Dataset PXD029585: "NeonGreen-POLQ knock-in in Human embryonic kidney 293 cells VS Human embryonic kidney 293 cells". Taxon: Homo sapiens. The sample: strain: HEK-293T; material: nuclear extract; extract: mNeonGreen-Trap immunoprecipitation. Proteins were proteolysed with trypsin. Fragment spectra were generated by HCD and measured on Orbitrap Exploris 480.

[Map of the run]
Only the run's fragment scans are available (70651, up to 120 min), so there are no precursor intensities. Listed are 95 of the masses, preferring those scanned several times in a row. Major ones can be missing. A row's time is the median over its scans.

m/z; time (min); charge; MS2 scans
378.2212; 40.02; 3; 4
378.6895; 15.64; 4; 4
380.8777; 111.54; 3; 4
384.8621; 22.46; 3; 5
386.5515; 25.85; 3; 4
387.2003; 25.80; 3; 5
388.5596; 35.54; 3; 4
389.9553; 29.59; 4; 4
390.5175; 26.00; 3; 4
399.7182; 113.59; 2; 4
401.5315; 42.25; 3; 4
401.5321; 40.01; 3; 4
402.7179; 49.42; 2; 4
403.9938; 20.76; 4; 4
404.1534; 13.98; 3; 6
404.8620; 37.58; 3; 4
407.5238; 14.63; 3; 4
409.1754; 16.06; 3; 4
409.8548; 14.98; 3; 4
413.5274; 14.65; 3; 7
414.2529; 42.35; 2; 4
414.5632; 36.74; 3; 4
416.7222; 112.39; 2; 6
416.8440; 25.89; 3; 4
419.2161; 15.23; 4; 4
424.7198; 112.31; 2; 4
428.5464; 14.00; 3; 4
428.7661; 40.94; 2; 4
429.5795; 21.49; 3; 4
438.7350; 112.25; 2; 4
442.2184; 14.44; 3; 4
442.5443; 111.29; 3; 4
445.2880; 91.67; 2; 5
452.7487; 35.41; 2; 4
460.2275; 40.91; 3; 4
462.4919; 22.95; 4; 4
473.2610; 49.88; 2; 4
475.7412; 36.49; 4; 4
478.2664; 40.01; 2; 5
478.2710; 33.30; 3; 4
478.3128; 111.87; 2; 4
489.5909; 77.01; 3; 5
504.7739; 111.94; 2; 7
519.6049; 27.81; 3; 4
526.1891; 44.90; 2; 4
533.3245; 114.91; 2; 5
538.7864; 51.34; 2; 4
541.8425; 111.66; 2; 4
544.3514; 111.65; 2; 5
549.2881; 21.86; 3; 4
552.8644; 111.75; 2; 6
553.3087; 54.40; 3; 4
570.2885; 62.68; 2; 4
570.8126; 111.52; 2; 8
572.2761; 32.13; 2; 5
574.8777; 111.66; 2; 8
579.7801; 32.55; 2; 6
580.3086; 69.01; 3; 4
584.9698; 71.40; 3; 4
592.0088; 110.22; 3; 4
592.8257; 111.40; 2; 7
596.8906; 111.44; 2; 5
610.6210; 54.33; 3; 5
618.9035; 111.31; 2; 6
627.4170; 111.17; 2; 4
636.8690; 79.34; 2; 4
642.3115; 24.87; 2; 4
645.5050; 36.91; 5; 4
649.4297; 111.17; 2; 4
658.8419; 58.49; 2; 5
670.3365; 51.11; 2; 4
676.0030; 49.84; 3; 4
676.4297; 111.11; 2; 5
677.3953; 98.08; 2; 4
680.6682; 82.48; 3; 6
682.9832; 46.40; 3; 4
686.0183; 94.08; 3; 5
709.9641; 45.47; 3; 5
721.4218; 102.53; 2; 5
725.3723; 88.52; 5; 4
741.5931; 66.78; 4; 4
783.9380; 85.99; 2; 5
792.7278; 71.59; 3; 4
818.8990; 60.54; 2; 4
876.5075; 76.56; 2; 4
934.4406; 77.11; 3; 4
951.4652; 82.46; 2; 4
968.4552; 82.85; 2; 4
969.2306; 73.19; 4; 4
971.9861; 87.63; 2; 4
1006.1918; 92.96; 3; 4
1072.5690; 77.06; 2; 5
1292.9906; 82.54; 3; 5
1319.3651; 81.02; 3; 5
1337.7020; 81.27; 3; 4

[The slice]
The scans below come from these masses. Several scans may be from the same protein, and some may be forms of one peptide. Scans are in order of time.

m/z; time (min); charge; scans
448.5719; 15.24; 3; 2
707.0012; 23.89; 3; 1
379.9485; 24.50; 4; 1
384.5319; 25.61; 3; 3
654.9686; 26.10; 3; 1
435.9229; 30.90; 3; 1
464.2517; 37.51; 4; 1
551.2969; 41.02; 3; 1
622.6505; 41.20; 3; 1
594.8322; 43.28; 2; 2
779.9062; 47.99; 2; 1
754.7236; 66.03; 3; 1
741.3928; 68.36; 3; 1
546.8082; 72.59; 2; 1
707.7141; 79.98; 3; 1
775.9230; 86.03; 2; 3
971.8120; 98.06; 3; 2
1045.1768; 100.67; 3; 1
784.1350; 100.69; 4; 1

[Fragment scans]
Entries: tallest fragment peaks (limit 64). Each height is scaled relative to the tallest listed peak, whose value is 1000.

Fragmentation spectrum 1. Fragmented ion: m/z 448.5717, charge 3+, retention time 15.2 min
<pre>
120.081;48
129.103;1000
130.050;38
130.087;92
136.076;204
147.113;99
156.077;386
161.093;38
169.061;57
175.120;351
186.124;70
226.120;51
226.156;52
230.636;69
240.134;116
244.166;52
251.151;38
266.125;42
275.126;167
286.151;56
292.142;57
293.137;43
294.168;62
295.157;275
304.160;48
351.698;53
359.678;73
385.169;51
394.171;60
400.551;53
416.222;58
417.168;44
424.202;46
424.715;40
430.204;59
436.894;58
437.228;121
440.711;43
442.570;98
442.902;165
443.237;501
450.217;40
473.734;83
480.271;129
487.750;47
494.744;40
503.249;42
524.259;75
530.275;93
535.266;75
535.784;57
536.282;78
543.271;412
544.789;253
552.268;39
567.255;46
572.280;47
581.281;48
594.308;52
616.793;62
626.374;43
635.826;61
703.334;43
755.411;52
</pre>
Leading candidate: QRIVEEERER - near certain
Peaks accounted for:
<pre>
120.081;48 = unknown
129.103;1000 = unknown
130.050;38 = unknown
130.087;92 = unknown
136.076;204 = unknown
147.113;99 = unknown
156.077;386 = unknown
161.093;38 = unknown
169.061;57 = unknown
175.120;351 = y1
186.124;70 = unknown
226.120;51 = unknown
226.156;52 = unknown
230.636;69 = y3²⁺
240.134;116 = unknown
244.166;52 = unknown
251.151;38 = unknown
266.125;42 = unknown
275.126;167 = unknown
286.151;56 = y2-H2O
292.142;57 = unknown
293.137;43 = unknown
294.168;62 = unknown
295.157;275 = y4²⁺
304.160;48 = y2
351.698;53 = unknown
359.678;73 = y5²⁺
385.169;51 = unknown
394.171;60 = unknown
400.551;53 = unknown
416.222;58 = unknown
417.168;44 = unknown
424.202;46 = y6²⁺
424.715;40 = unknown
430.204;59 = unknown
436.894;58 = unknown
437.228;121 = unknown
440.711;43 = unknown
442.570;98 = precursor-H2O³⁺
442.902;165 = precursor-NH3³⁺
443.237;501 = y3-NH3
450.217;40 = unknown
473.734;83 = y7²⁺
480.271;129 = unknown
487.750;47 = unknown
494.744;40 = unknown
503.249;42 = unknown
524.259;75 = unknown
530.275;93 = y8²⁺
535.266;75 = unknown
535.784;57 = unknown
536.282;78 = unknown
543.271;412 = unknown
544.789;253 = unknown
552.268;39 = unknown
567.255;46 = unknown
572.280;47 = y4-NH3
581.281;48 = unknown
594.308;52 = unknown
616.793;62 = unknown
626.374;43 = b5
635.826;61 = unknown
703.334;43 = unknown
755.411;52 = b6
</pre>

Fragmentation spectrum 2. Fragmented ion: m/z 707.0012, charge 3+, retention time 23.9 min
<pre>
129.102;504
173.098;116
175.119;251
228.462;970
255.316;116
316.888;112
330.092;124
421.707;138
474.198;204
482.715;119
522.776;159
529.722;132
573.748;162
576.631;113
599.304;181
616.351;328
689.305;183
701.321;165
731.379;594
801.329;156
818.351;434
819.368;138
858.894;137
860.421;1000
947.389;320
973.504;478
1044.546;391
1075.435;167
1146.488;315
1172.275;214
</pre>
Leading candidate: KEENSTEEQALEDQNAKR - near certain
Peaks accounted for:
<pre>
129.102;504 = unknown
173.098;116 = unknown
175.119;251 = y1
228.462;970 = unknown
255.316;116 = unknown
316.888;112 = unknown
330.092;124 = unknown
421.707;138 = y7-H2O²⁺
474.198;204 = b8²⁺
482.715;119 = unknown
522.776;159 = y9²⁺
529.722;132 = b9-NH3²⁺
573.748;162 = b10²⁺
576.631;113 = unknown
599.304;181 = unknown
616.351;328 = y5
689.305;183 = b6
701.321;165 = precursor-NH3³⁺
731.379;594 = y6
801.329;156 = b7-NH3
818.351;434 = b7
819.368;138 = unknown
858.894;137 = unknown
860.421;1000 = y7
947.389;320 = b8
973.504;478 = y8
1044.546;391 = y9
1075.435;167 = b9
1146.488;315 = b10
1172.275;214 = unknown
</pre>

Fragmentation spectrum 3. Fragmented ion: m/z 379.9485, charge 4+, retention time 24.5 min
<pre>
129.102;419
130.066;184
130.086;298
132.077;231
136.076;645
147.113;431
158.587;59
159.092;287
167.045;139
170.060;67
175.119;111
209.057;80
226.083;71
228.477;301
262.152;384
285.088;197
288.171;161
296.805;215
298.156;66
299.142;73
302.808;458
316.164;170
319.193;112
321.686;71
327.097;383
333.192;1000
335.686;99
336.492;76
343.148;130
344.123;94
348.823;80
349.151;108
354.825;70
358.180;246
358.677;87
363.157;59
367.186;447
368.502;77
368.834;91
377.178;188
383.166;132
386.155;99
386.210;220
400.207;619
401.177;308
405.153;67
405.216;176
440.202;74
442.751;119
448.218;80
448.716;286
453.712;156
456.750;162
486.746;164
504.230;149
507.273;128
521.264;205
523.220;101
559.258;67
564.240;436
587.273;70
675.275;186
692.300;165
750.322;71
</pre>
Leading candidate: RVREEEIEVDSR - near certain
Peaks accounted for:
<pre>
129.102;419 = unknown
130.066;184 = unknown
130.086;298 = unknown
132.077;231 = unknown
136.076;645 = unknown
147.113;431 = unknown
158.587;59 = unknown
159.092;287 = unknown
167.045;139 = unknown
170.060;67 = unknown
175.119;111 = y1
209.057;80 = unknown
226.083;71 = unknown
228.477;301 = unknown
262.152;384 = y2
285.088;197 = unknown
288.171;161 = unknown
296.805;215 = unknown
298.156;66 = unknown
299.142;73 = unknown
302.808;458 = unknown
316.164;170 = unknown
319.193;112 = unknown
321.686;71 = unknown
327.097;383 = unknown
333.192;1000 = unknown
335.686;99 = b5²⁺
336.492;76 = unknown
343.148;130 = unknown
344.123;94 = unknown
348.823;80 = unknown
349.151;108 = unknown
354.825;70 = unknown
358.180;246 = unknown
358.677;87 = unknown
363.157;59 = unknown
367.186;447 = unknown
368.502;77 = unknown
368.834;91 = unknown
377.178;188 = y3
383.166;132 = unknown
386.155;99 = unknown
386.210;220 = unknown
400.207;619 = b6²⁺
401.177;308 = unknown
405.153;67 = unknown
405.216;176 = unknown
440.202;74 = unknown
442.751;119 = unknown
448.218;80 = unknown
448.716;286 = unknown
453.712;156 = unknown
456.750;162 = b7²⁺
486.746;164 = unknown
504.230;149 = unknown
507.273;128 = unknown
521.264;205 = unknown
523.220;101 = unknown
559.258;67 = unknown
564.240;436 = unknown
587.273;70 = y5-H2O
675.275;186 = unknown
692.300;165 = unknown
750.322;71 = unknown
</pre>

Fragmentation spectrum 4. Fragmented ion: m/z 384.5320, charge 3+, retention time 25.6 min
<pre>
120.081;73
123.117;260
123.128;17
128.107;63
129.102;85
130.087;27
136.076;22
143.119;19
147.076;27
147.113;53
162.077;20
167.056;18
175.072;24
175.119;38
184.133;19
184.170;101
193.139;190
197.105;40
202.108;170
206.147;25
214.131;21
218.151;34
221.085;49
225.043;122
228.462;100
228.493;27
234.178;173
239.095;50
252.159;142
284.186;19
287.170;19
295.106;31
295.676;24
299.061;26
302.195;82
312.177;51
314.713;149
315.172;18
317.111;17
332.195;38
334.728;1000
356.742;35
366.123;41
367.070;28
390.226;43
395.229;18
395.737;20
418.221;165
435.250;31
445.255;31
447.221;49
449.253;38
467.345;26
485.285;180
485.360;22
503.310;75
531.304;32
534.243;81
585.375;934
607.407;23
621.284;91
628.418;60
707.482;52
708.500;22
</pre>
Leading candidate: none found

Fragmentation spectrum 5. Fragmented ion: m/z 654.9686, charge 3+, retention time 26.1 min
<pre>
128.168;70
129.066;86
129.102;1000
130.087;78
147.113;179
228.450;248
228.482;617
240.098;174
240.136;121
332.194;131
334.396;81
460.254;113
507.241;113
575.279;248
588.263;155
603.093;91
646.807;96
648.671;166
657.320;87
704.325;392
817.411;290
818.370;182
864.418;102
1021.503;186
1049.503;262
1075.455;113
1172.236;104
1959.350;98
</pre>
Against scan 2, the neutral mass is about 156.10 Da lighter. Recurring here: scan 2's b9. Moved by the same mass: that scan's y5 to 460.254 (y4 here), y6 to 575.279 (y5 here), y7 to 704.325 (y6 here), y8 to 817.411 (y7 here).
Leading candidate: KEENSTEEQALEDQNAK - near certain
Peaks accounted for:
<pre>
128.168;70 = unknown
129.066;86 = unknown
129.102;1000 = y1-H2O
130.087;78 = y1-NH3
147.113;179 = y1
228.450;248 = unknown
228.482;617 = unknown
240.098;174 = unknown
240.136;121 = b2-H2O
332.194;131 = y3
334.396;81 = unknown
460.254;113 = y4
507.241;113 = unknown
575.279;248 = y5
588.263;155 = b5
603.093;91 = unknown
646.807;96 = unknown
648.671;166 = unknown
657.320;87 = unknown
704.325;392 = y6
817.411;290 = y7
818.370;182 = unknown
864.418;102 = unknown
1021.503;186 = unknown
1049.503;262 = unknown
1075.455;113 = b9
1172.236;104 = unknown
1959.350;98 = unknown
</pre>

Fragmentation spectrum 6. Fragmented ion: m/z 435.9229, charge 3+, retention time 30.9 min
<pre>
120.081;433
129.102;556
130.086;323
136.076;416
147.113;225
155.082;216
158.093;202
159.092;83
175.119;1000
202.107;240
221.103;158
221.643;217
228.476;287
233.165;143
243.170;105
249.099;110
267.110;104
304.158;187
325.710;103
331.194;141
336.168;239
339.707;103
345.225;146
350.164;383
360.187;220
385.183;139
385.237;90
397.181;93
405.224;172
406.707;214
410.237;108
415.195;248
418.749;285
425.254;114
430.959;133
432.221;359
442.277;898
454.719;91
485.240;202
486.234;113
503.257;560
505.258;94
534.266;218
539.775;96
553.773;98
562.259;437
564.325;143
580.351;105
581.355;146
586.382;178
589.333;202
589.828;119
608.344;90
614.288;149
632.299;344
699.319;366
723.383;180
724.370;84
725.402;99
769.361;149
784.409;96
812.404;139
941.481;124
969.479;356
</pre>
Leading candidate: KQRPAPWPGLR - near certain
Peaks accounted for:
<pre>
120.081;433 = b2-H2O²⁺
129.102;556 = unknown
130.086;323 = unknown
136.076;416 = unknown
147.113;225 = unknown
155.082;216 = unknown
158.093;202 = y1-NH3
159.092;83 = Imm-W
175.119;1000 = y1
202.107;240 = unknown
221.103;158 = unknown
221.643;217 = y4²⁺
228.476;287 = unknown
233.165;143 = unknown
243.170;105 = unknown
249.099;110 = unknown
267.110;104 = unknown
304.158;187 = unknown
325.710;103 = unknown
331.194;141 = b6-NH3²⁺
336.168;239 = unknown
339.707;103 = b6²⁺
345.225;146 = y3
350.164;383 = unknown
360.187;220 = unknown
385.183;139 = unknown
385.237;90 = unknown
397.181;93 = unknown
405.224;172 = unknown
406.707;214 = unknown
410.237;108 = unknown
415.195;248 = unknown
418.749;285 = unknown
425.254;114 = y4-NH3
430.959;133 = unknown
432.221;359 = unknown
442.277;898 = y4
454.719;91 = unknown
485.240;202 = unknown
486.234;113 = unknown
503.257;560 = unknown
505.258;94 = unknown
534.266;218 = unknown
539.775;96 = unknown
553.773;98 = unknown
562.259;437 = unknown
564.325;143 = b5-NH3
580.351;105 = unknown
581.355;146 = b5
586.382;178 = unknown
589.333;202 = y10²⁺
589.828;119 = unknown
608.344;90 = unknown
614.288;149 = unknown
632.299;344 = unknown
699.319;366 = unknown
723.383;180 = unknown
724.370;84 = unknown
725.402;99 = y6
769.361;149 = unknown
784.409;96 = unknown
812.404;139 = unknown
941.481;124 = unknown
969.479;356 = unknown
</pre>

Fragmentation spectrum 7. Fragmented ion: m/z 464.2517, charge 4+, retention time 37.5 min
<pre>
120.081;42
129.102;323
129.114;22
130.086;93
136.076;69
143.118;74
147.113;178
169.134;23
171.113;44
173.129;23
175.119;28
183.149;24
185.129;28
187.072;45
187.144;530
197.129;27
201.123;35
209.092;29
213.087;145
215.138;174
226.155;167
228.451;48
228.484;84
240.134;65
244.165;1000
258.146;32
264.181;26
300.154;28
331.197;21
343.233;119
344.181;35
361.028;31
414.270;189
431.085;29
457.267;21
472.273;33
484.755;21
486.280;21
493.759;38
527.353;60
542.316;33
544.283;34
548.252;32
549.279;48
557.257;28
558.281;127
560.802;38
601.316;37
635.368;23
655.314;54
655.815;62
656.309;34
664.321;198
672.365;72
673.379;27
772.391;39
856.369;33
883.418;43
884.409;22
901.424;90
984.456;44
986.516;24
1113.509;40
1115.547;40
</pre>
Leading candidate: TLEKEAKGEEPDIAVPK - near certain
Peaks accounted for:
<pre>
120.081;42 = unknown
129.102;323 = y1-H2O
129.114;22 = unknown
130.086;93 = y1-NH3
136.076;69 = unknown
143.118;74 = int. AV-CO
147.113;178 = y1
169.134;23 = unknown
171.113;44 = int. AV
173.129;23 = unknown
175.119;28 = unknown
183.149;24 = unknown
185.129;28 = int. IA
187.072;45 = int. GE
187.144;530 = a2
197.129;27 = b2-H2O
201.123;35 = unknown
209.092;29 = unknown
213.087;145 = int. PD
215.138;174 = b2
226.155;167 = y2-H2O
228.451;48 = unknown
228.484;84 = unknown
240.134;65 = int. EK-H2O
244.165;1000 = y2
258.146;32 = int. EK
264.181;26 = y5²⁺
300.154;28 = int. DIA
331.197;21 = unknown
343.233;119 = y3
344.181;35 = b3
361.028;31 = unknown
414.270;189 = y4
431.085;29 = unknown
457.267;21 = unknown
472.273;33 = b4
484.755;21 = b9-H2O²⁺
486.280;21 = unknown
493.759;38 = b9²⁺
527.353;60 = y5
542.316;33 = unknown
544.283;34 = unknown
548.252;32 = unknown
549.279;48 = b10-H2O²⁺
557.257;28 = unknown
558.281;127 = b10²⁺
560.802;38 = unknown
601.316;37 = b5
635.368;23 = unknown
655.314;54 = b12-H2O²⁺
655.815;62 = b12-NH3²⁺
656.309;34 = unknown
664.321;198 = b12²⁺
672.365;72 = unknown
673.379;27 = unknown
772.391;39 = unknown
856.369;33 = unknown
883.418;43 = unknown
884.409;22 = unknown
901.424;90 = unknown
984.456;44 = unknown
986.516;24 = b9
1113.509;40 = unknown
1115.547;40 = b10
</pre>

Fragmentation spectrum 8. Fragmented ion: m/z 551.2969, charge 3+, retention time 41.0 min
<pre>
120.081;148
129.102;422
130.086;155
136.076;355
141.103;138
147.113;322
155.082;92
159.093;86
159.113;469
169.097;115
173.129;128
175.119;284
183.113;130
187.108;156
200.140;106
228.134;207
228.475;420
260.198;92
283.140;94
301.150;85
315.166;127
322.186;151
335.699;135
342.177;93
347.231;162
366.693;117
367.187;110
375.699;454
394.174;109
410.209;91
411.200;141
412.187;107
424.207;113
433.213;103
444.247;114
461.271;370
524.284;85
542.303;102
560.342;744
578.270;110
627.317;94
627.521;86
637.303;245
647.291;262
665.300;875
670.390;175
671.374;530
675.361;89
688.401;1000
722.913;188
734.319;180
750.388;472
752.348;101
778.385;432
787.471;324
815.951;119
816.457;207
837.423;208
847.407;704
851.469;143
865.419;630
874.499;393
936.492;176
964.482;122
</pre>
Leading candidate: GSYRGGSISVQVNSIK - near certain
Peaks accounted for:
<pre>
120.081;148 = unknown
129.102;422 = y1-H2O
130.086;155 = y1-NH3
136.076;355 = Imm-Y
141.103;138 = unknown
147.113;322 = y1
155.082;92 = unknown
159.093;86 = unknown
159.113;469 = int. SV-CO
169.097;115 = int. SV-H2O
173.129;128 = unknown
175.119;284 = unknown
183.113;130 = unknown
187.108;156 = int. SV
200.140;106 = int. VQ-CO
228.134;207 = int. VQ
228.475;420 = unknown
260.198;92 = y2
283.140;94 = int. VNS-H2O
301.150;85 = int. VNS
315.166;127 = int. SVQ
322.186;151 = unknown
335.699;135 = y6-H2O²⁺
342.177;93 = int. QVN
347.231;162 = y3
366.693;117 = unknown
367.187;110 = unknown
375.699;454 = unknown
394.174;109 = unknown
410.209;91 = unknown
411.200;141 = unknown
412.187;107 = unknown
424.207;113 = b9-H2O²⁺
433.213;103 = b9²⁺
444.247;114 = y4-NH3
461.271;370 = y4
524.284;85 = unknown
542.303;102 = unknown
560.342;744 = y5
578.270;110 = b6
627.317;94 = unknown
627.521;86 = unknown
637.303;245 = a7
647.291;262 = b7-H2O
665.300;875 = b7
670.390;175 = y6-H2O
671.374;530 = y6-NH3
675.361;89 = unknown
688.401;1000 = y6
722.913;188 = unknown
734.319;180 = unknown
750.388;472 = a8
752.348;101 = unknown
778.385;432 = b8
787.471;324 = y7
815.951;119 = unknown
816.457;207 = unknown
837.423;208 = a9
847.407;704 = b9-H2O
851.469;143 = unknown
865.419;630 = b9
874.499;393 = y8
936.492;176 = a10
964.482;122 = b10
</pre>

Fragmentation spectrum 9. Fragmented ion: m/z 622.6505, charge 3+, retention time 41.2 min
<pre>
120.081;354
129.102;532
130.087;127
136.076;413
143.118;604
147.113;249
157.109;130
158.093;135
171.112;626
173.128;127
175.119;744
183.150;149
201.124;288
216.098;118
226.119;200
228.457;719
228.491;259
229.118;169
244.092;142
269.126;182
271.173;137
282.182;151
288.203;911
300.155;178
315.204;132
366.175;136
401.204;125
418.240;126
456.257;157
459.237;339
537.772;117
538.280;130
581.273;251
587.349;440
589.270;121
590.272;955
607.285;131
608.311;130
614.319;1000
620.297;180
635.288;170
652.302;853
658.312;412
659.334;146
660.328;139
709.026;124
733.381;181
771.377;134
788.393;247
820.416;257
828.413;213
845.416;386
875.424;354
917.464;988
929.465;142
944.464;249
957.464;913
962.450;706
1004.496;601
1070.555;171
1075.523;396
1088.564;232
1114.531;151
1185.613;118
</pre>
Leading candidate: APGASPGNPLSPSLSDKDR - near certain
Peaks accounted for:
<pre>
120.081;354 = unknown
129.102;532 = unknown
130.087;127 = unknown
136.076;413 = unknown
143.118;604 = unknown
147.113;249 = unknown
157.109;130 = y1-H2O
158.093;135 = y1-NH3
171.112;626 = unknown
173.128;127 = unknown
175.119;744 = y1
183.150;149 = unknown
201.124;288 = unknown
216.098;118 = int. GAS
226.119;200 = b3
228.457;719 = unknown
228.491;259 = unknown
229.118;169 = unknown
244.092;142 = unknown
269.126;182 = int. PGN
271.173;137 = unknown
282.182;151 = unknown
288.203;911 = unknown
300.155;178 = unknown
315.204;132 = unknown
366.175;136 = b5-H2O
401.204;125 = unknown
418.240;126 = y3
456.257;157 = unknown
459.237;339 = y8²⁺
537.772;117 = unknown
538.280;130 = unknown
581.273;251 = unknown
587.349;440 = unknown
589.270;121 = unknown
590.272;955 = unknown
607.285;131 = unknown
608.311;130 = unknown
614.319;1000 = unknown
620.297;180 = y5
635.288;170 = unknown
652.302;853 = b8
658.312;412 = unknown
659.334;146 = unknown
660.328;139 = unknown
709.026;124 = unknown
733.381;181 = y6
771.377;134 = unknown
788.393;247 = unknown
820.416;257 = y7
828.413;213 = unknown
845.416;386 = b10-NH3
875.424;354 = unknown
917.464;988 = y8
929.465;142 = unknown
944.464;249 = unknown
957.464;913 = unknown
962.450;706 = unknown
1004.496;601 = y9
1070.555;171 = unknown
1075.523;396 = unknown
1088.564;232 = unknown
1114.531;151 = unknown
1185.613;118 = unknown
</pre>
Probable second peptide in the scan: RGLESDVAELR/2 at m/z 622.83, with y2 288.203, b4 456.257, y5 587.349, b6 658.312, b8 828.413, b9 957.464

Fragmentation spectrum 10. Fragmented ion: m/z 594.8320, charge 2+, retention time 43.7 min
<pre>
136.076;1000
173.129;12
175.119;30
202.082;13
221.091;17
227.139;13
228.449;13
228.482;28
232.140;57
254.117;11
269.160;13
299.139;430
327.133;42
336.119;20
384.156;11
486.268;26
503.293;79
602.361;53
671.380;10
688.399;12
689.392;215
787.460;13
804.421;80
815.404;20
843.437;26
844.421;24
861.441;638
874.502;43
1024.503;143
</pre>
Against scan 8, the neutral mass is about 463.22 Da lighter. The peaks in common include scan 8's y6, y7 and y8. Moved by the same mass: that scan's b7 to 202.082 (b3 here).
Leading candidate: GGSISVQVNSIK - very likely
Peaks accounted for:
<pre>
136.076;1000 = unknown
173.129;12 = unknown
175.119;30 = unknown
202.082;13 = b3
221.091;17 = unknown
227.139;13 = unknown
228.449;13 = unknown
228.482;28 = unknown
232.140;57 = unknown
254.117;11 = unknown
269.160;13 = unknown
299.139;430 = unknown
327.133;42 = unknown
336.119;20 = unknown
384.156;11 = unknown
486.268;26 = unknown
503.293;79 = unknown
602.361;53 = unknown
671.380;10 = y6-NH3
688.399;12 = y6
689.392;215 = unknown
787.460;13 = y7
804.421;80 = unknown
815.404;20 = unknown
843.437;26 = unknown
844.421;24 = unknown
861.441;638 = unknown
874.502;43 = y8
1024.503;143 = unknown
</pre>

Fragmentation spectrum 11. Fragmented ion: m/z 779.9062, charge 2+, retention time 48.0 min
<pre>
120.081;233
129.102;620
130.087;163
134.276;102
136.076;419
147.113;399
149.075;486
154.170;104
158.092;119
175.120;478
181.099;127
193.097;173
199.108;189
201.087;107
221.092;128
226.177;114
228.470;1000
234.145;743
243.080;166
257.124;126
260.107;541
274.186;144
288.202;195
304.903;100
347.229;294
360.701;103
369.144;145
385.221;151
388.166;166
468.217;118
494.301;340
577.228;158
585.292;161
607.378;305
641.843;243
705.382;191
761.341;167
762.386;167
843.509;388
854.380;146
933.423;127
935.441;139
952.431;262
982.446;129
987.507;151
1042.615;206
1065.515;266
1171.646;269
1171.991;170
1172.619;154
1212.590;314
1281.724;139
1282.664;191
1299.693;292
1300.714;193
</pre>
Leading candidate: MQQEAQHVLFLSK - near certain
Peaks accounted for:
<pre>
120.081;233 = Imm-F
129.102;620 = y1-H2O
130.087;163 = y1-NH3
134.276;102 = unknown
136.076;419 = unknown
147.113;399 = y1
149.075;486 = unknown
154.170;104 = unknown
158.092;119 = unknown
175.120;478 = unknown
181.099;127 = unknown
193.097;173 = unknown
199.108;189 = unknown
201.087;107 = int. EA
221.092;128 = unknown
226.177;114 = unknown
228.470;1000 = unknown
234.145;743 = y2
243.080;166 = b2-NH3
257.124;126 = int. QQ
260.107;541 = b2
274.186;144 = unknown
288.202;195 = unknown
304.903;100 = unknown
347.229;294 = y3
360.701;103 = unknown
369.144;145 = unknown
385.221;151 = unknown
388.166;166 = b3
468.217;118 = unknown
494.301;340 = y4
577.228;158 = unknown
585.292;161 = unknown
607.378;305 = y5
641.843;243 = y11-NH3²⁺
705.382;191 = y12-H2O²⁺
761.341;167 = unknown
762.386;167 = unknown
843.509;388 = y7
854.380;146 = unknown
933.423;127 = unknown
935.441;139 = unknown
952.431;262 = b8
982.446;129 = unknown
987.507;151 = unknown
1042.615;206 = y9
1065.515;266 = b9
1171.646;269 = y10
1171.991;170 = unknown
1172.619;154 = unknown
1212.590;314 = b10
1281.724;139 = unknown
1282.664;191 = y11-NH3
1299.693;292 = y11
1300.714;193 = unknown
</pre>

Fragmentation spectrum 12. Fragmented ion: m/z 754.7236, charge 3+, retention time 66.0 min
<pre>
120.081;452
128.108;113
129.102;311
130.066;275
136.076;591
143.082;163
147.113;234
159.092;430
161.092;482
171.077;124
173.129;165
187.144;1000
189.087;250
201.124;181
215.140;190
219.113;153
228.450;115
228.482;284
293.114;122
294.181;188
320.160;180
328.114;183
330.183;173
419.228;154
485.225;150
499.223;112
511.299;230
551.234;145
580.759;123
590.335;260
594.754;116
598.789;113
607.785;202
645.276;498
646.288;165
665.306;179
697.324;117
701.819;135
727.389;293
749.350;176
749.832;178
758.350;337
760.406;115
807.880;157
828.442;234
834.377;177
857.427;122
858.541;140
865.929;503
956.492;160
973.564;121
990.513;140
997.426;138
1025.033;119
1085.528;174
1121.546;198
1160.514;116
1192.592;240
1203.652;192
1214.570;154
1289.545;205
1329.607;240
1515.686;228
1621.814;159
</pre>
Leading candidate: VTFALPDDAETEDTGVLNVKK - very likely
Peaks accounted for:
<pre>
120.081;452 = Imm-F
128.108;113 = unknown
129.102;311 = y1-H2O
130.066;275 = unknown
136.076;591 = unknown
143.082;163 = unknown
147.113;234 = y1
159.092;430 = unknown
161.092;482 = unknown
171.077;124 = unknown
173.129;165 = a2
187.144;1000 = unknown
189.087;250 = unknown
201.124;181 = b2
215.140;190 = unknown
219.113;153 = unknown
228.450;115 = unknown
228.482;284 = unknown
293.114;122 = unknown
294.181;188 = unknown
320.160;180 = unknown
328.114;183 = unknown
330.183;173 = b3-H2O
419.228;154 = b4
485.225;150 = unknown
499.223;112 = unknown
511.299;230 = unknown
551.234;145 = unknown
580.759;123 = unknown
590.335;260 = unknown
594.754;116 = unknown
598.789;113 = unknown
607.785;202 = unknown
645.276;498 = unknown
646.288;165 = unknown
665.306;179 = unknown
697.324;117 = unknown
701.819;135 = unknown
727.389;293 = unknown
749.350;176 = unknown
749.832;178 = unknown
758.350;337 = unknown
760.406;115 = unknown
807.880;157 = unknown
828.442;234 = unknown
834.377;177 = unknown
857.427;122 = unknown
858.541;140 = y8
865.929;503 = y16²⁺
956.492;160 = unknown
973.564;121 = y9
990.513;140 = unknown
997.426;138 = unknown
1025.033;119 = unknown
1085.528;174 = unknown
1121.546;198 = unknown
1160.514;116 = unknown
1192.592;240 = unknown
1203.652;192 = y11
1214.570;154 = unknown
1289.545;205 = unknown
1329.607;240 = unknown
1515.686;228 = unknown
1621.814;159 = unknown
</pre>

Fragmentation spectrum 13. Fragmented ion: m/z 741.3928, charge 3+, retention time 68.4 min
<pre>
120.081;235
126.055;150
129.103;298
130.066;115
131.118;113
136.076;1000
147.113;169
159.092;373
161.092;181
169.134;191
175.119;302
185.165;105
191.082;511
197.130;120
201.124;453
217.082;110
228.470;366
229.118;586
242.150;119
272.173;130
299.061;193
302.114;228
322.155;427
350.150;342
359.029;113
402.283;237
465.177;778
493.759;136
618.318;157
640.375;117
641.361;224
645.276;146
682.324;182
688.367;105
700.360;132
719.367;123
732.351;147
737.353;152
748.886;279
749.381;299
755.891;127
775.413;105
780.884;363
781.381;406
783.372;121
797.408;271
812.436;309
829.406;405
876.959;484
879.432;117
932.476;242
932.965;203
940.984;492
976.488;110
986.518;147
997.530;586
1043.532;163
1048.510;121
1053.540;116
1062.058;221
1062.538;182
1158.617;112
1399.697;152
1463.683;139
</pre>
Leading candidate: VELQELNDRFANYIDKVR - near certain
Peaks accounted for:
<pre>
120.081;235 = Imm-F
126.055;150 = unknown
129.103;298 = unknown
130.066;115 = unknown
131.118;113 = unknown
136.076;1000 = Imm-Y
147.113;169 = unknown
159.092;373 = unknown
161.092;181 = unknown
169.134;191 = unknown
175.119;302 = y1
185.165;105 = unknown
191.082;511 = unknown
197.130;120 = unknown
201.124;453 = a2
217.082;110 = unknown
228.470;366 = unknown
229.118;586 = b2
242.150;119 = unknown
272.173;130 = unknown
299.061;193 = unknown
302.114;228 = unknown
322.155;427 = unknown
350.150;342 = unknown
359.029;113 = unknown
402.283;237 = y3
465.177;778 = unknown
493.759;136 = unknown
618.318;157 = unknown
640.375;117 = unknown
641.361;224 = y10²⁺
645.276;146 = unknown
682.324;182 = unknown
688.367;105 = unknown
700.360;132 = unknown
719.367;123 = unknown
732.351;147 = unknown
737.353;152 = unknown
748.886;279 = unknown
749.381;299 = unknown
755.891;127 = y12²⁺
775.413;105 = unknown
780.884;363 = unknown
781.381;406 = unknown
783.372;121 = unknown
797.408;271 = unknown
812.436;309 = y13²⁺
829.406;405 = unknown
876.959;484 = y14²⁺
879.432;117 = unknown
932.476;242 = y15-NH3²⁺
932.965;203 = unknown
940.984;492 = y15²⁺
976.488;110 = unknown
986.518;147 = unknown
997.530;586 = y16²⁺
1043.532;163 = unknown
1048.510;121 = unknown
1053.540;116 = y17-NH3²⁺
1062.058;221 = y17²⁺
1062.538;182 = unknown
1158.617;112 = unknown
1399.697;152 = unknown
1463.683;139 = unknown
</pre>

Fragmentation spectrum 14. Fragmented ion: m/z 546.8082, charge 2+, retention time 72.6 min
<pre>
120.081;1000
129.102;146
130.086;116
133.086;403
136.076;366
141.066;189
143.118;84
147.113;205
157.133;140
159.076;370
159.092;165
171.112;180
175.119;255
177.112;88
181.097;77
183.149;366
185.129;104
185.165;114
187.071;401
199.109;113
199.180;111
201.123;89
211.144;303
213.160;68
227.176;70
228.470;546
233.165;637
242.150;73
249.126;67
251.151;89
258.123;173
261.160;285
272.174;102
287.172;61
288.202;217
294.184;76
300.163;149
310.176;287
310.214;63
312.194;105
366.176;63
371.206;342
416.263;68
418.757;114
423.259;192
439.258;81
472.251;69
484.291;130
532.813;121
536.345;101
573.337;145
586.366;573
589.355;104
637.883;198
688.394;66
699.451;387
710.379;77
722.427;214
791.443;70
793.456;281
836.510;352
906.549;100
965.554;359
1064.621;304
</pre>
Leading candidate: GELAWIIYK - near certain
Peaks accounted for:
<pre>
120.081;1000 = unknown
129.102;146 = y1-H2O
130.086;116 = y1-NH3
133.086;403 = unknown
136.076;366 = Imm-Y
141.066;189 = unknown
143.118;84 = unknown
147.113;205 = y1
157.133;140 = unknown
159.076;370 = a2
159.092;165 = Imm-W
171.112;180 = unknown
175.119;255 = unknown
177.112;88 = unknown
181.097;77 = unknown
183.149;366 = unknown
185.129;104 = unknown
185.165;114 = unknown
187.071;401 = b2
199.109;113 = unknown
199.180;111 = unknown
201.123;89 = unknown
211.144;303 = unknown
213.160;68 = unknown
227.176;70 = unknown
228.470;546 = unknown
233.165;637 = unknown
242.150;73 = unknown
249.126;67 = unknown
251.151;89 = unknown
258.123;173 = unknown
261.160;285 = unknown
272.174;102 = unknown
287.172;61 = unknown
288.202;217 = unknown
294.184;76 = unknown
300.163;149 = unknown
310.176;287 = y2
310.214;63 = unknown
312.194;105 = unknown
366.176;63 = unknown
371.206;342 = int. LAW
416.263;68 = unknown
418.757;114 = unknown
423.259;192 = y3
439.258;81 = unknown
472.251;69 = unknown
484.291;130 = int. LAWI
532.813;121 = unknown
536.345;101 = y4
573.337;145 = unknown
586.366;573 = unknown
589.355;104 = unknown
637.883;198 = unknown
688.394;66 = unknown
699.451;387 = unknown
710.379;77 = unknown
722.427;214 = y5
791.443;70 = unknown
793.456;281 = y6
836.510;352 = unknown
906.549;100 = y7
965.554;359 = unknown
1064.621;304 = unknown
</pre>
Probable second peptide in the scan: IFTPIVEHLGLQIR/3 at m/z 545.99, with y1 175.119, b2 261.160, y2 288.202, y3 416.263, y5 586.366, y6 699.451, y7 836.510, y8 965.554, y9 1064.621

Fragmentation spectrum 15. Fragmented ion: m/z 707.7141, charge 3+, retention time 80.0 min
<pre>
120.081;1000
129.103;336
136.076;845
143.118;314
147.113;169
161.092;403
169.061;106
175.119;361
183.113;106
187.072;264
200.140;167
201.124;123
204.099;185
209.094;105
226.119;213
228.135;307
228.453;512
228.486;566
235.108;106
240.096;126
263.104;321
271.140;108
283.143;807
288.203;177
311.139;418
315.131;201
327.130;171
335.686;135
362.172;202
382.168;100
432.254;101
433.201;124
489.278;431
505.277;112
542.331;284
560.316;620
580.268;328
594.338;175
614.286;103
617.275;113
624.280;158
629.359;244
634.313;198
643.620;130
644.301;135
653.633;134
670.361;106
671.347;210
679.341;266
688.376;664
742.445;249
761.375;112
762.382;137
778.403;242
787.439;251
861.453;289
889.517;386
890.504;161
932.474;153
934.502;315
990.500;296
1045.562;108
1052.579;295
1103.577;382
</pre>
Leading candidate: no reliable match

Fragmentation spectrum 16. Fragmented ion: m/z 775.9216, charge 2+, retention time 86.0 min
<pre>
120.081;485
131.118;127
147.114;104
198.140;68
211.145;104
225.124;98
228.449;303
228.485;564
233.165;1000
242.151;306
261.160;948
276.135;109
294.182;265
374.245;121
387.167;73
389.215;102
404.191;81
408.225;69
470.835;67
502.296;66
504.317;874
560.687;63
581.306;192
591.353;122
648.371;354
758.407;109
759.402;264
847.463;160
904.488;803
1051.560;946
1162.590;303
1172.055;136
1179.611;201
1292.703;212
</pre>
Leading candidate: unassigned

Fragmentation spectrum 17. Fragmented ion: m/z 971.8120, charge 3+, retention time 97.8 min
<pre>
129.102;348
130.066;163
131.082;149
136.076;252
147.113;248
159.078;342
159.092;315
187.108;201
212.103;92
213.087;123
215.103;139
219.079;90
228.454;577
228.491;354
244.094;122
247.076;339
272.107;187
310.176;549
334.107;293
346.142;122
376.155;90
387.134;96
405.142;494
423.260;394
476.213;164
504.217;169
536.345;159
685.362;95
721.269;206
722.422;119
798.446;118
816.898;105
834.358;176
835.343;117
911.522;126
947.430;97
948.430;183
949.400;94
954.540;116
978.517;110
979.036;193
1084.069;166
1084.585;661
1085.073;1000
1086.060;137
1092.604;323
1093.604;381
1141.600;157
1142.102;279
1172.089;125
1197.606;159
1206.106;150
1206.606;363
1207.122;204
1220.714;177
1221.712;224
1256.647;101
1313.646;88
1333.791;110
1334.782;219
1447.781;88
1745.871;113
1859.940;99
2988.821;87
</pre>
Relative to scan 14, this peptide measures about 1820.81 Da heavier. Recurring here: scan 14's y1, y2, y3, y4 and y5.
Leading candidate: ASMDVENPDYSEEILKGELAWIIYK - near certain
Peaks accounted for:
<pre>
129.102;348 = y1-H2O
130.066;163 = unknown
131.082;149 = a2
136.076;252 = Imm-Y
147.113;248 = y1
159.078;342 = b2
159.092;315 = Imm-W
187.108;201 = unknown
212.103;92 = unknown
213.087;123 = unknown
215.103;139 = unknown
219.079;90 = unknown
228.454;577 = unknown
228.491;354 = unknown
244.094;122 = unknown
247.076;339 = unknown
272.107;187 = b3-H2O
310.176;549 = y2
334.107;293 = int. SMD
346.142;122 = int. MDV
376.155;90 = unknown
387.134;96 = b4-H2O
405.142;494 = b4
423.260;394 = y3
476.213;164 = unknown
504.217;169 = b5
536.345;159 = y4
685.362;95 = unknown
721.269;206 = int. PDYSEE
722.422;119 = y5
798.446;118 = unknown
816.898;105 = unknown
834.358;176 = unknown
835.343;117 = unknown
911.522;126 = unknown
947.430;97 = unknown
948.430;183 = unknown
949.400;94 = unknown
954.540;116 = unknown
978.517;110 = unknown
979.036;193 = unknown
1084.069;166 = y18²⁺
1084.585;661 = unknown
1085.073;1000 = unknown
1086.060;137 = unknown
1092.604;323 = y9
1093.604;381 = y9 iso1
1141.600;157 = unknown
1142.102;279 = unknown
1172.089;125 = unknown
1197.606;159 = unknown
1206.106;150 = unknown
1206.606;363 = unknown
1207.122;204 = unknown
1220.714;177 = y10
1221.712;224 = y10 iso1
1256.647;101 = unknown
1313.646;88 = unknown
1333.791;110 = y11
1334.782;219 = unknown
1447.781;88 = unknown
1745.871;113 = unknown
1859.940;99 = unknown
2988.821;87 = unknown
</pre>

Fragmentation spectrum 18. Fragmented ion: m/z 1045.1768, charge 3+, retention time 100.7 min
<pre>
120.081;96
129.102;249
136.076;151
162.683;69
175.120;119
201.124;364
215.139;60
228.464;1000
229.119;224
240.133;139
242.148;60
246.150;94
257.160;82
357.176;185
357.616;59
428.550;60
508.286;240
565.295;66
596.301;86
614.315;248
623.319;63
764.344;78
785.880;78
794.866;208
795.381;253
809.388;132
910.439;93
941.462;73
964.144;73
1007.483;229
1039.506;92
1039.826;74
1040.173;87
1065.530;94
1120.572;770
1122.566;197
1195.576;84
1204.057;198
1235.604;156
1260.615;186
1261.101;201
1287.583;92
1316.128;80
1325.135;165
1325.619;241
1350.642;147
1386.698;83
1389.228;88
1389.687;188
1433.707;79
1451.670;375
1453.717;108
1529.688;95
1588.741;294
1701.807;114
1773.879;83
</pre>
Leading candidate: DLQKEIYDDLQALHTDDPLTWDYVAR - near certain
Peaks accounted for:
<pre>
120.081;96 = unknown
129.102;249 = unknown
136.076;151 = Imm-Y
162.683;69 = unknown
175.120;119 = y1
201.124;364 = a2
215.139;60 = int. LT
228.464;1000 = unknown
229.119;224 = b2
240.133;139 = unknown
242.148;60 = int. LQ
246.150;94 = unknown
257.160;82 = int. QK
357.176;185 = b3
357.616;59 = unknown
428.550;60 = unknown
508.286;240 = y4
565.295;66 = unknown
596.301;86 = b5-H2O
614.315;248 = b5
623.319;63 = y5
764.344;78 = unknown
785.880;78 = y13-H2O²⁺
794.866;208 = y13²⁺
795.381;253 = unknown
809.388;132 = y6
910.439;93 = y7
941.462;73 = b16-NH3²⁺
964.144;73 = unknown
1007.483;229 = b17²⁺
1039.506;92 = precursor-NH3³⁺
1039.826;74 = unknown
1040.173;87 = unknown
1065.530;94 = unknown
1120.572;770 = y9
1122.566;197 = unknown
1195.576;84 = unknown
1204.057;198 = y20²⁺
1235.604;156 = y10
1260.615;186 = y21²⁺
1261.101;201 = unknown
1287.583;92 = unknown
1316.128;80 = y22-H2O²⁺
1325.135;165 = y22²⁺
1325.619;241 = unknown
1350.642;147 = y11
1386.698;83 = unknown
1389.228;88 = unknown
1389.687;188 = unknown
1433.707;79 = unknown
1451.670;375 = y12
1453.717;108 = unknown
1529.688;95 = unknown
1588.741;294 = y13
1701.807;114 = y14
1773.879;83 = unknown
</pre>

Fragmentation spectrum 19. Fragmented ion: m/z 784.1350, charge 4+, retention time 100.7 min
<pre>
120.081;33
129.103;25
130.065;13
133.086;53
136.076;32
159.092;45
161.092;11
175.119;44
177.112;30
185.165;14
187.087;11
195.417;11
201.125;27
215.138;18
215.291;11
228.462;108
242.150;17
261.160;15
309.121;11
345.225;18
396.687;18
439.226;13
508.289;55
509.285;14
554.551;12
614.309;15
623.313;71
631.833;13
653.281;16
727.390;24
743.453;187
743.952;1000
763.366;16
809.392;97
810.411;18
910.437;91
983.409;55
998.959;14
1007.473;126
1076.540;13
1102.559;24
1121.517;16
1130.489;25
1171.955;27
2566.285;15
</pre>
Same neutral mass as scan 18, in a different charge state and at about the same time. The peaks in common include that scan's b5, b17²⁺, y1, y4, y5, y6 and y7.
Leading candidate: DLQKEIYDDLQALHTDDPLTWDYVAR - very likely
Peaks accounted for:
<pre>
120.081;33 = unknown
129.103;25 = unknown
130.065;13 = unknown
133.086;53 = unknown
136.076;32 = Imm-Y
159.092;45 = Imm-W
161.092;11 = unknown
175.119;44 = y1
177.112;30 = unknown
185.165;14 = unknown
187.087;11 = unknown
195.417;11 = unknown
201.125;27 = a2
215.138;18 = unknown
215.291;11 = unknown
228.462;108 = unknown
242.150;17 = unknown
261.160;15 = unknown
309.121;11 = unknown
345.225;18 = y3
396.687;18 = y6-NH3²⁺
439.226;13 = unknown
508.289;55 = y4
509.285;14 = unknown
554.551;12 = unknown
614.309;15 = b5
623.313;71 = y5
631.833;13 = unknown
653.281;16 = unknown
727.390;24 = b6
743.453;187 = unknown
743.952;1000 = unknown
763.366;16 = unknown
809.392;97 = y6
810.411;18 = unknown
910.437;91 = y7
983.409;55 = unknown
998.959;14 = b17-NH3²⁺
1007.473;126 = b17²⁺
1076.540;13 = unknown
1102.559;24 = y9-H2O
1121.517;16 = unknown
1130.489;25 = unknown
1171.955;27 = unknown
2566.285;15 = unknown
</pre>

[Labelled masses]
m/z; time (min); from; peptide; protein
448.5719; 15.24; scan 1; QRIVEEERER; CCDC137
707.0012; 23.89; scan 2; KEENSTEEQALEDQNAKR; UTP3
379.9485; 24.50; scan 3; RVREEEIEVDSR; NOLC1
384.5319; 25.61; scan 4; unknown; -
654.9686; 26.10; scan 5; KEENSTEEQALEDQNAK; UTP3
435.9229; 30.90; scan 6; KQRPAPWPGLR; CCDC137
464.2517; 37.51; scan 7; TLEKEAKGEEPDIAVPK; CCDC137
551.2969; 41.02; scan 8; GSYRGGSISVQVNSIK; NOLC1
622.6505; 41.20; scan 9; APGASPGNPLSPSLSDKDR; RAI1
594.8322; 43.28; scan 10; GGSISVQVNSIK; NOLC1
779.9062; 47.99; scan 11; MQQEAQHVLFLSK; CCDC137
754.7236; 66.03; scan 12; VTFALPDDAETEDTGVLNVKK; MPHOSPH10
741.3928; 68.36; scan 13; VELQELNDRFANYIDKVR; VIM
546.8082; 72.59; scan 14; GELAWIIYK; UTP6
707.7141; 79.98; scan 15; unknown; -
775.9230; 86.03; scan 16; unknown; -
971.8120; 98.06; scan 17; ASMDVENPDYSEEILKGELAWIIYK; UTP6
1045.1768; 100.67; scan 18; DLQKEIYDDLQALHTDDPLTWDYVAR; UTP6
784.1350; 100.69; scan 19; DLQKEIYDDLQALHTDDPLTWDYVAR; UTP6

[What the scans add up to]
- Scans 1, 6, 7 and 11: 4 peptides of Coiled-coil domain-containing protein 137 (CCDC137, Q6PK04). These scans cover residues 34-44, 97-113, 129-141 and 248-257 of its 289 residues.
- Scans 2 and 5: 2 peptides of Something about silencing protein 10 (UTP3, Q9NQZ2). These scans cover residues 392-409 of its 479 residues.
- Scans 3, 8 and 10: 3 peptides of Nucleolar and coiled-body phosphoprotein 1 (NOLC1, Q14978). These scans cover residues 627-638 and 680-695 of its 699 residues.
- Scans 14, 17, 18 and 19: 3 peptides of U3 small nucleolar RNA-associated protein 6 homolog (UTP6, Q9NYH9). These scans cover residues 203-227 and 254-279 of its 597 residues.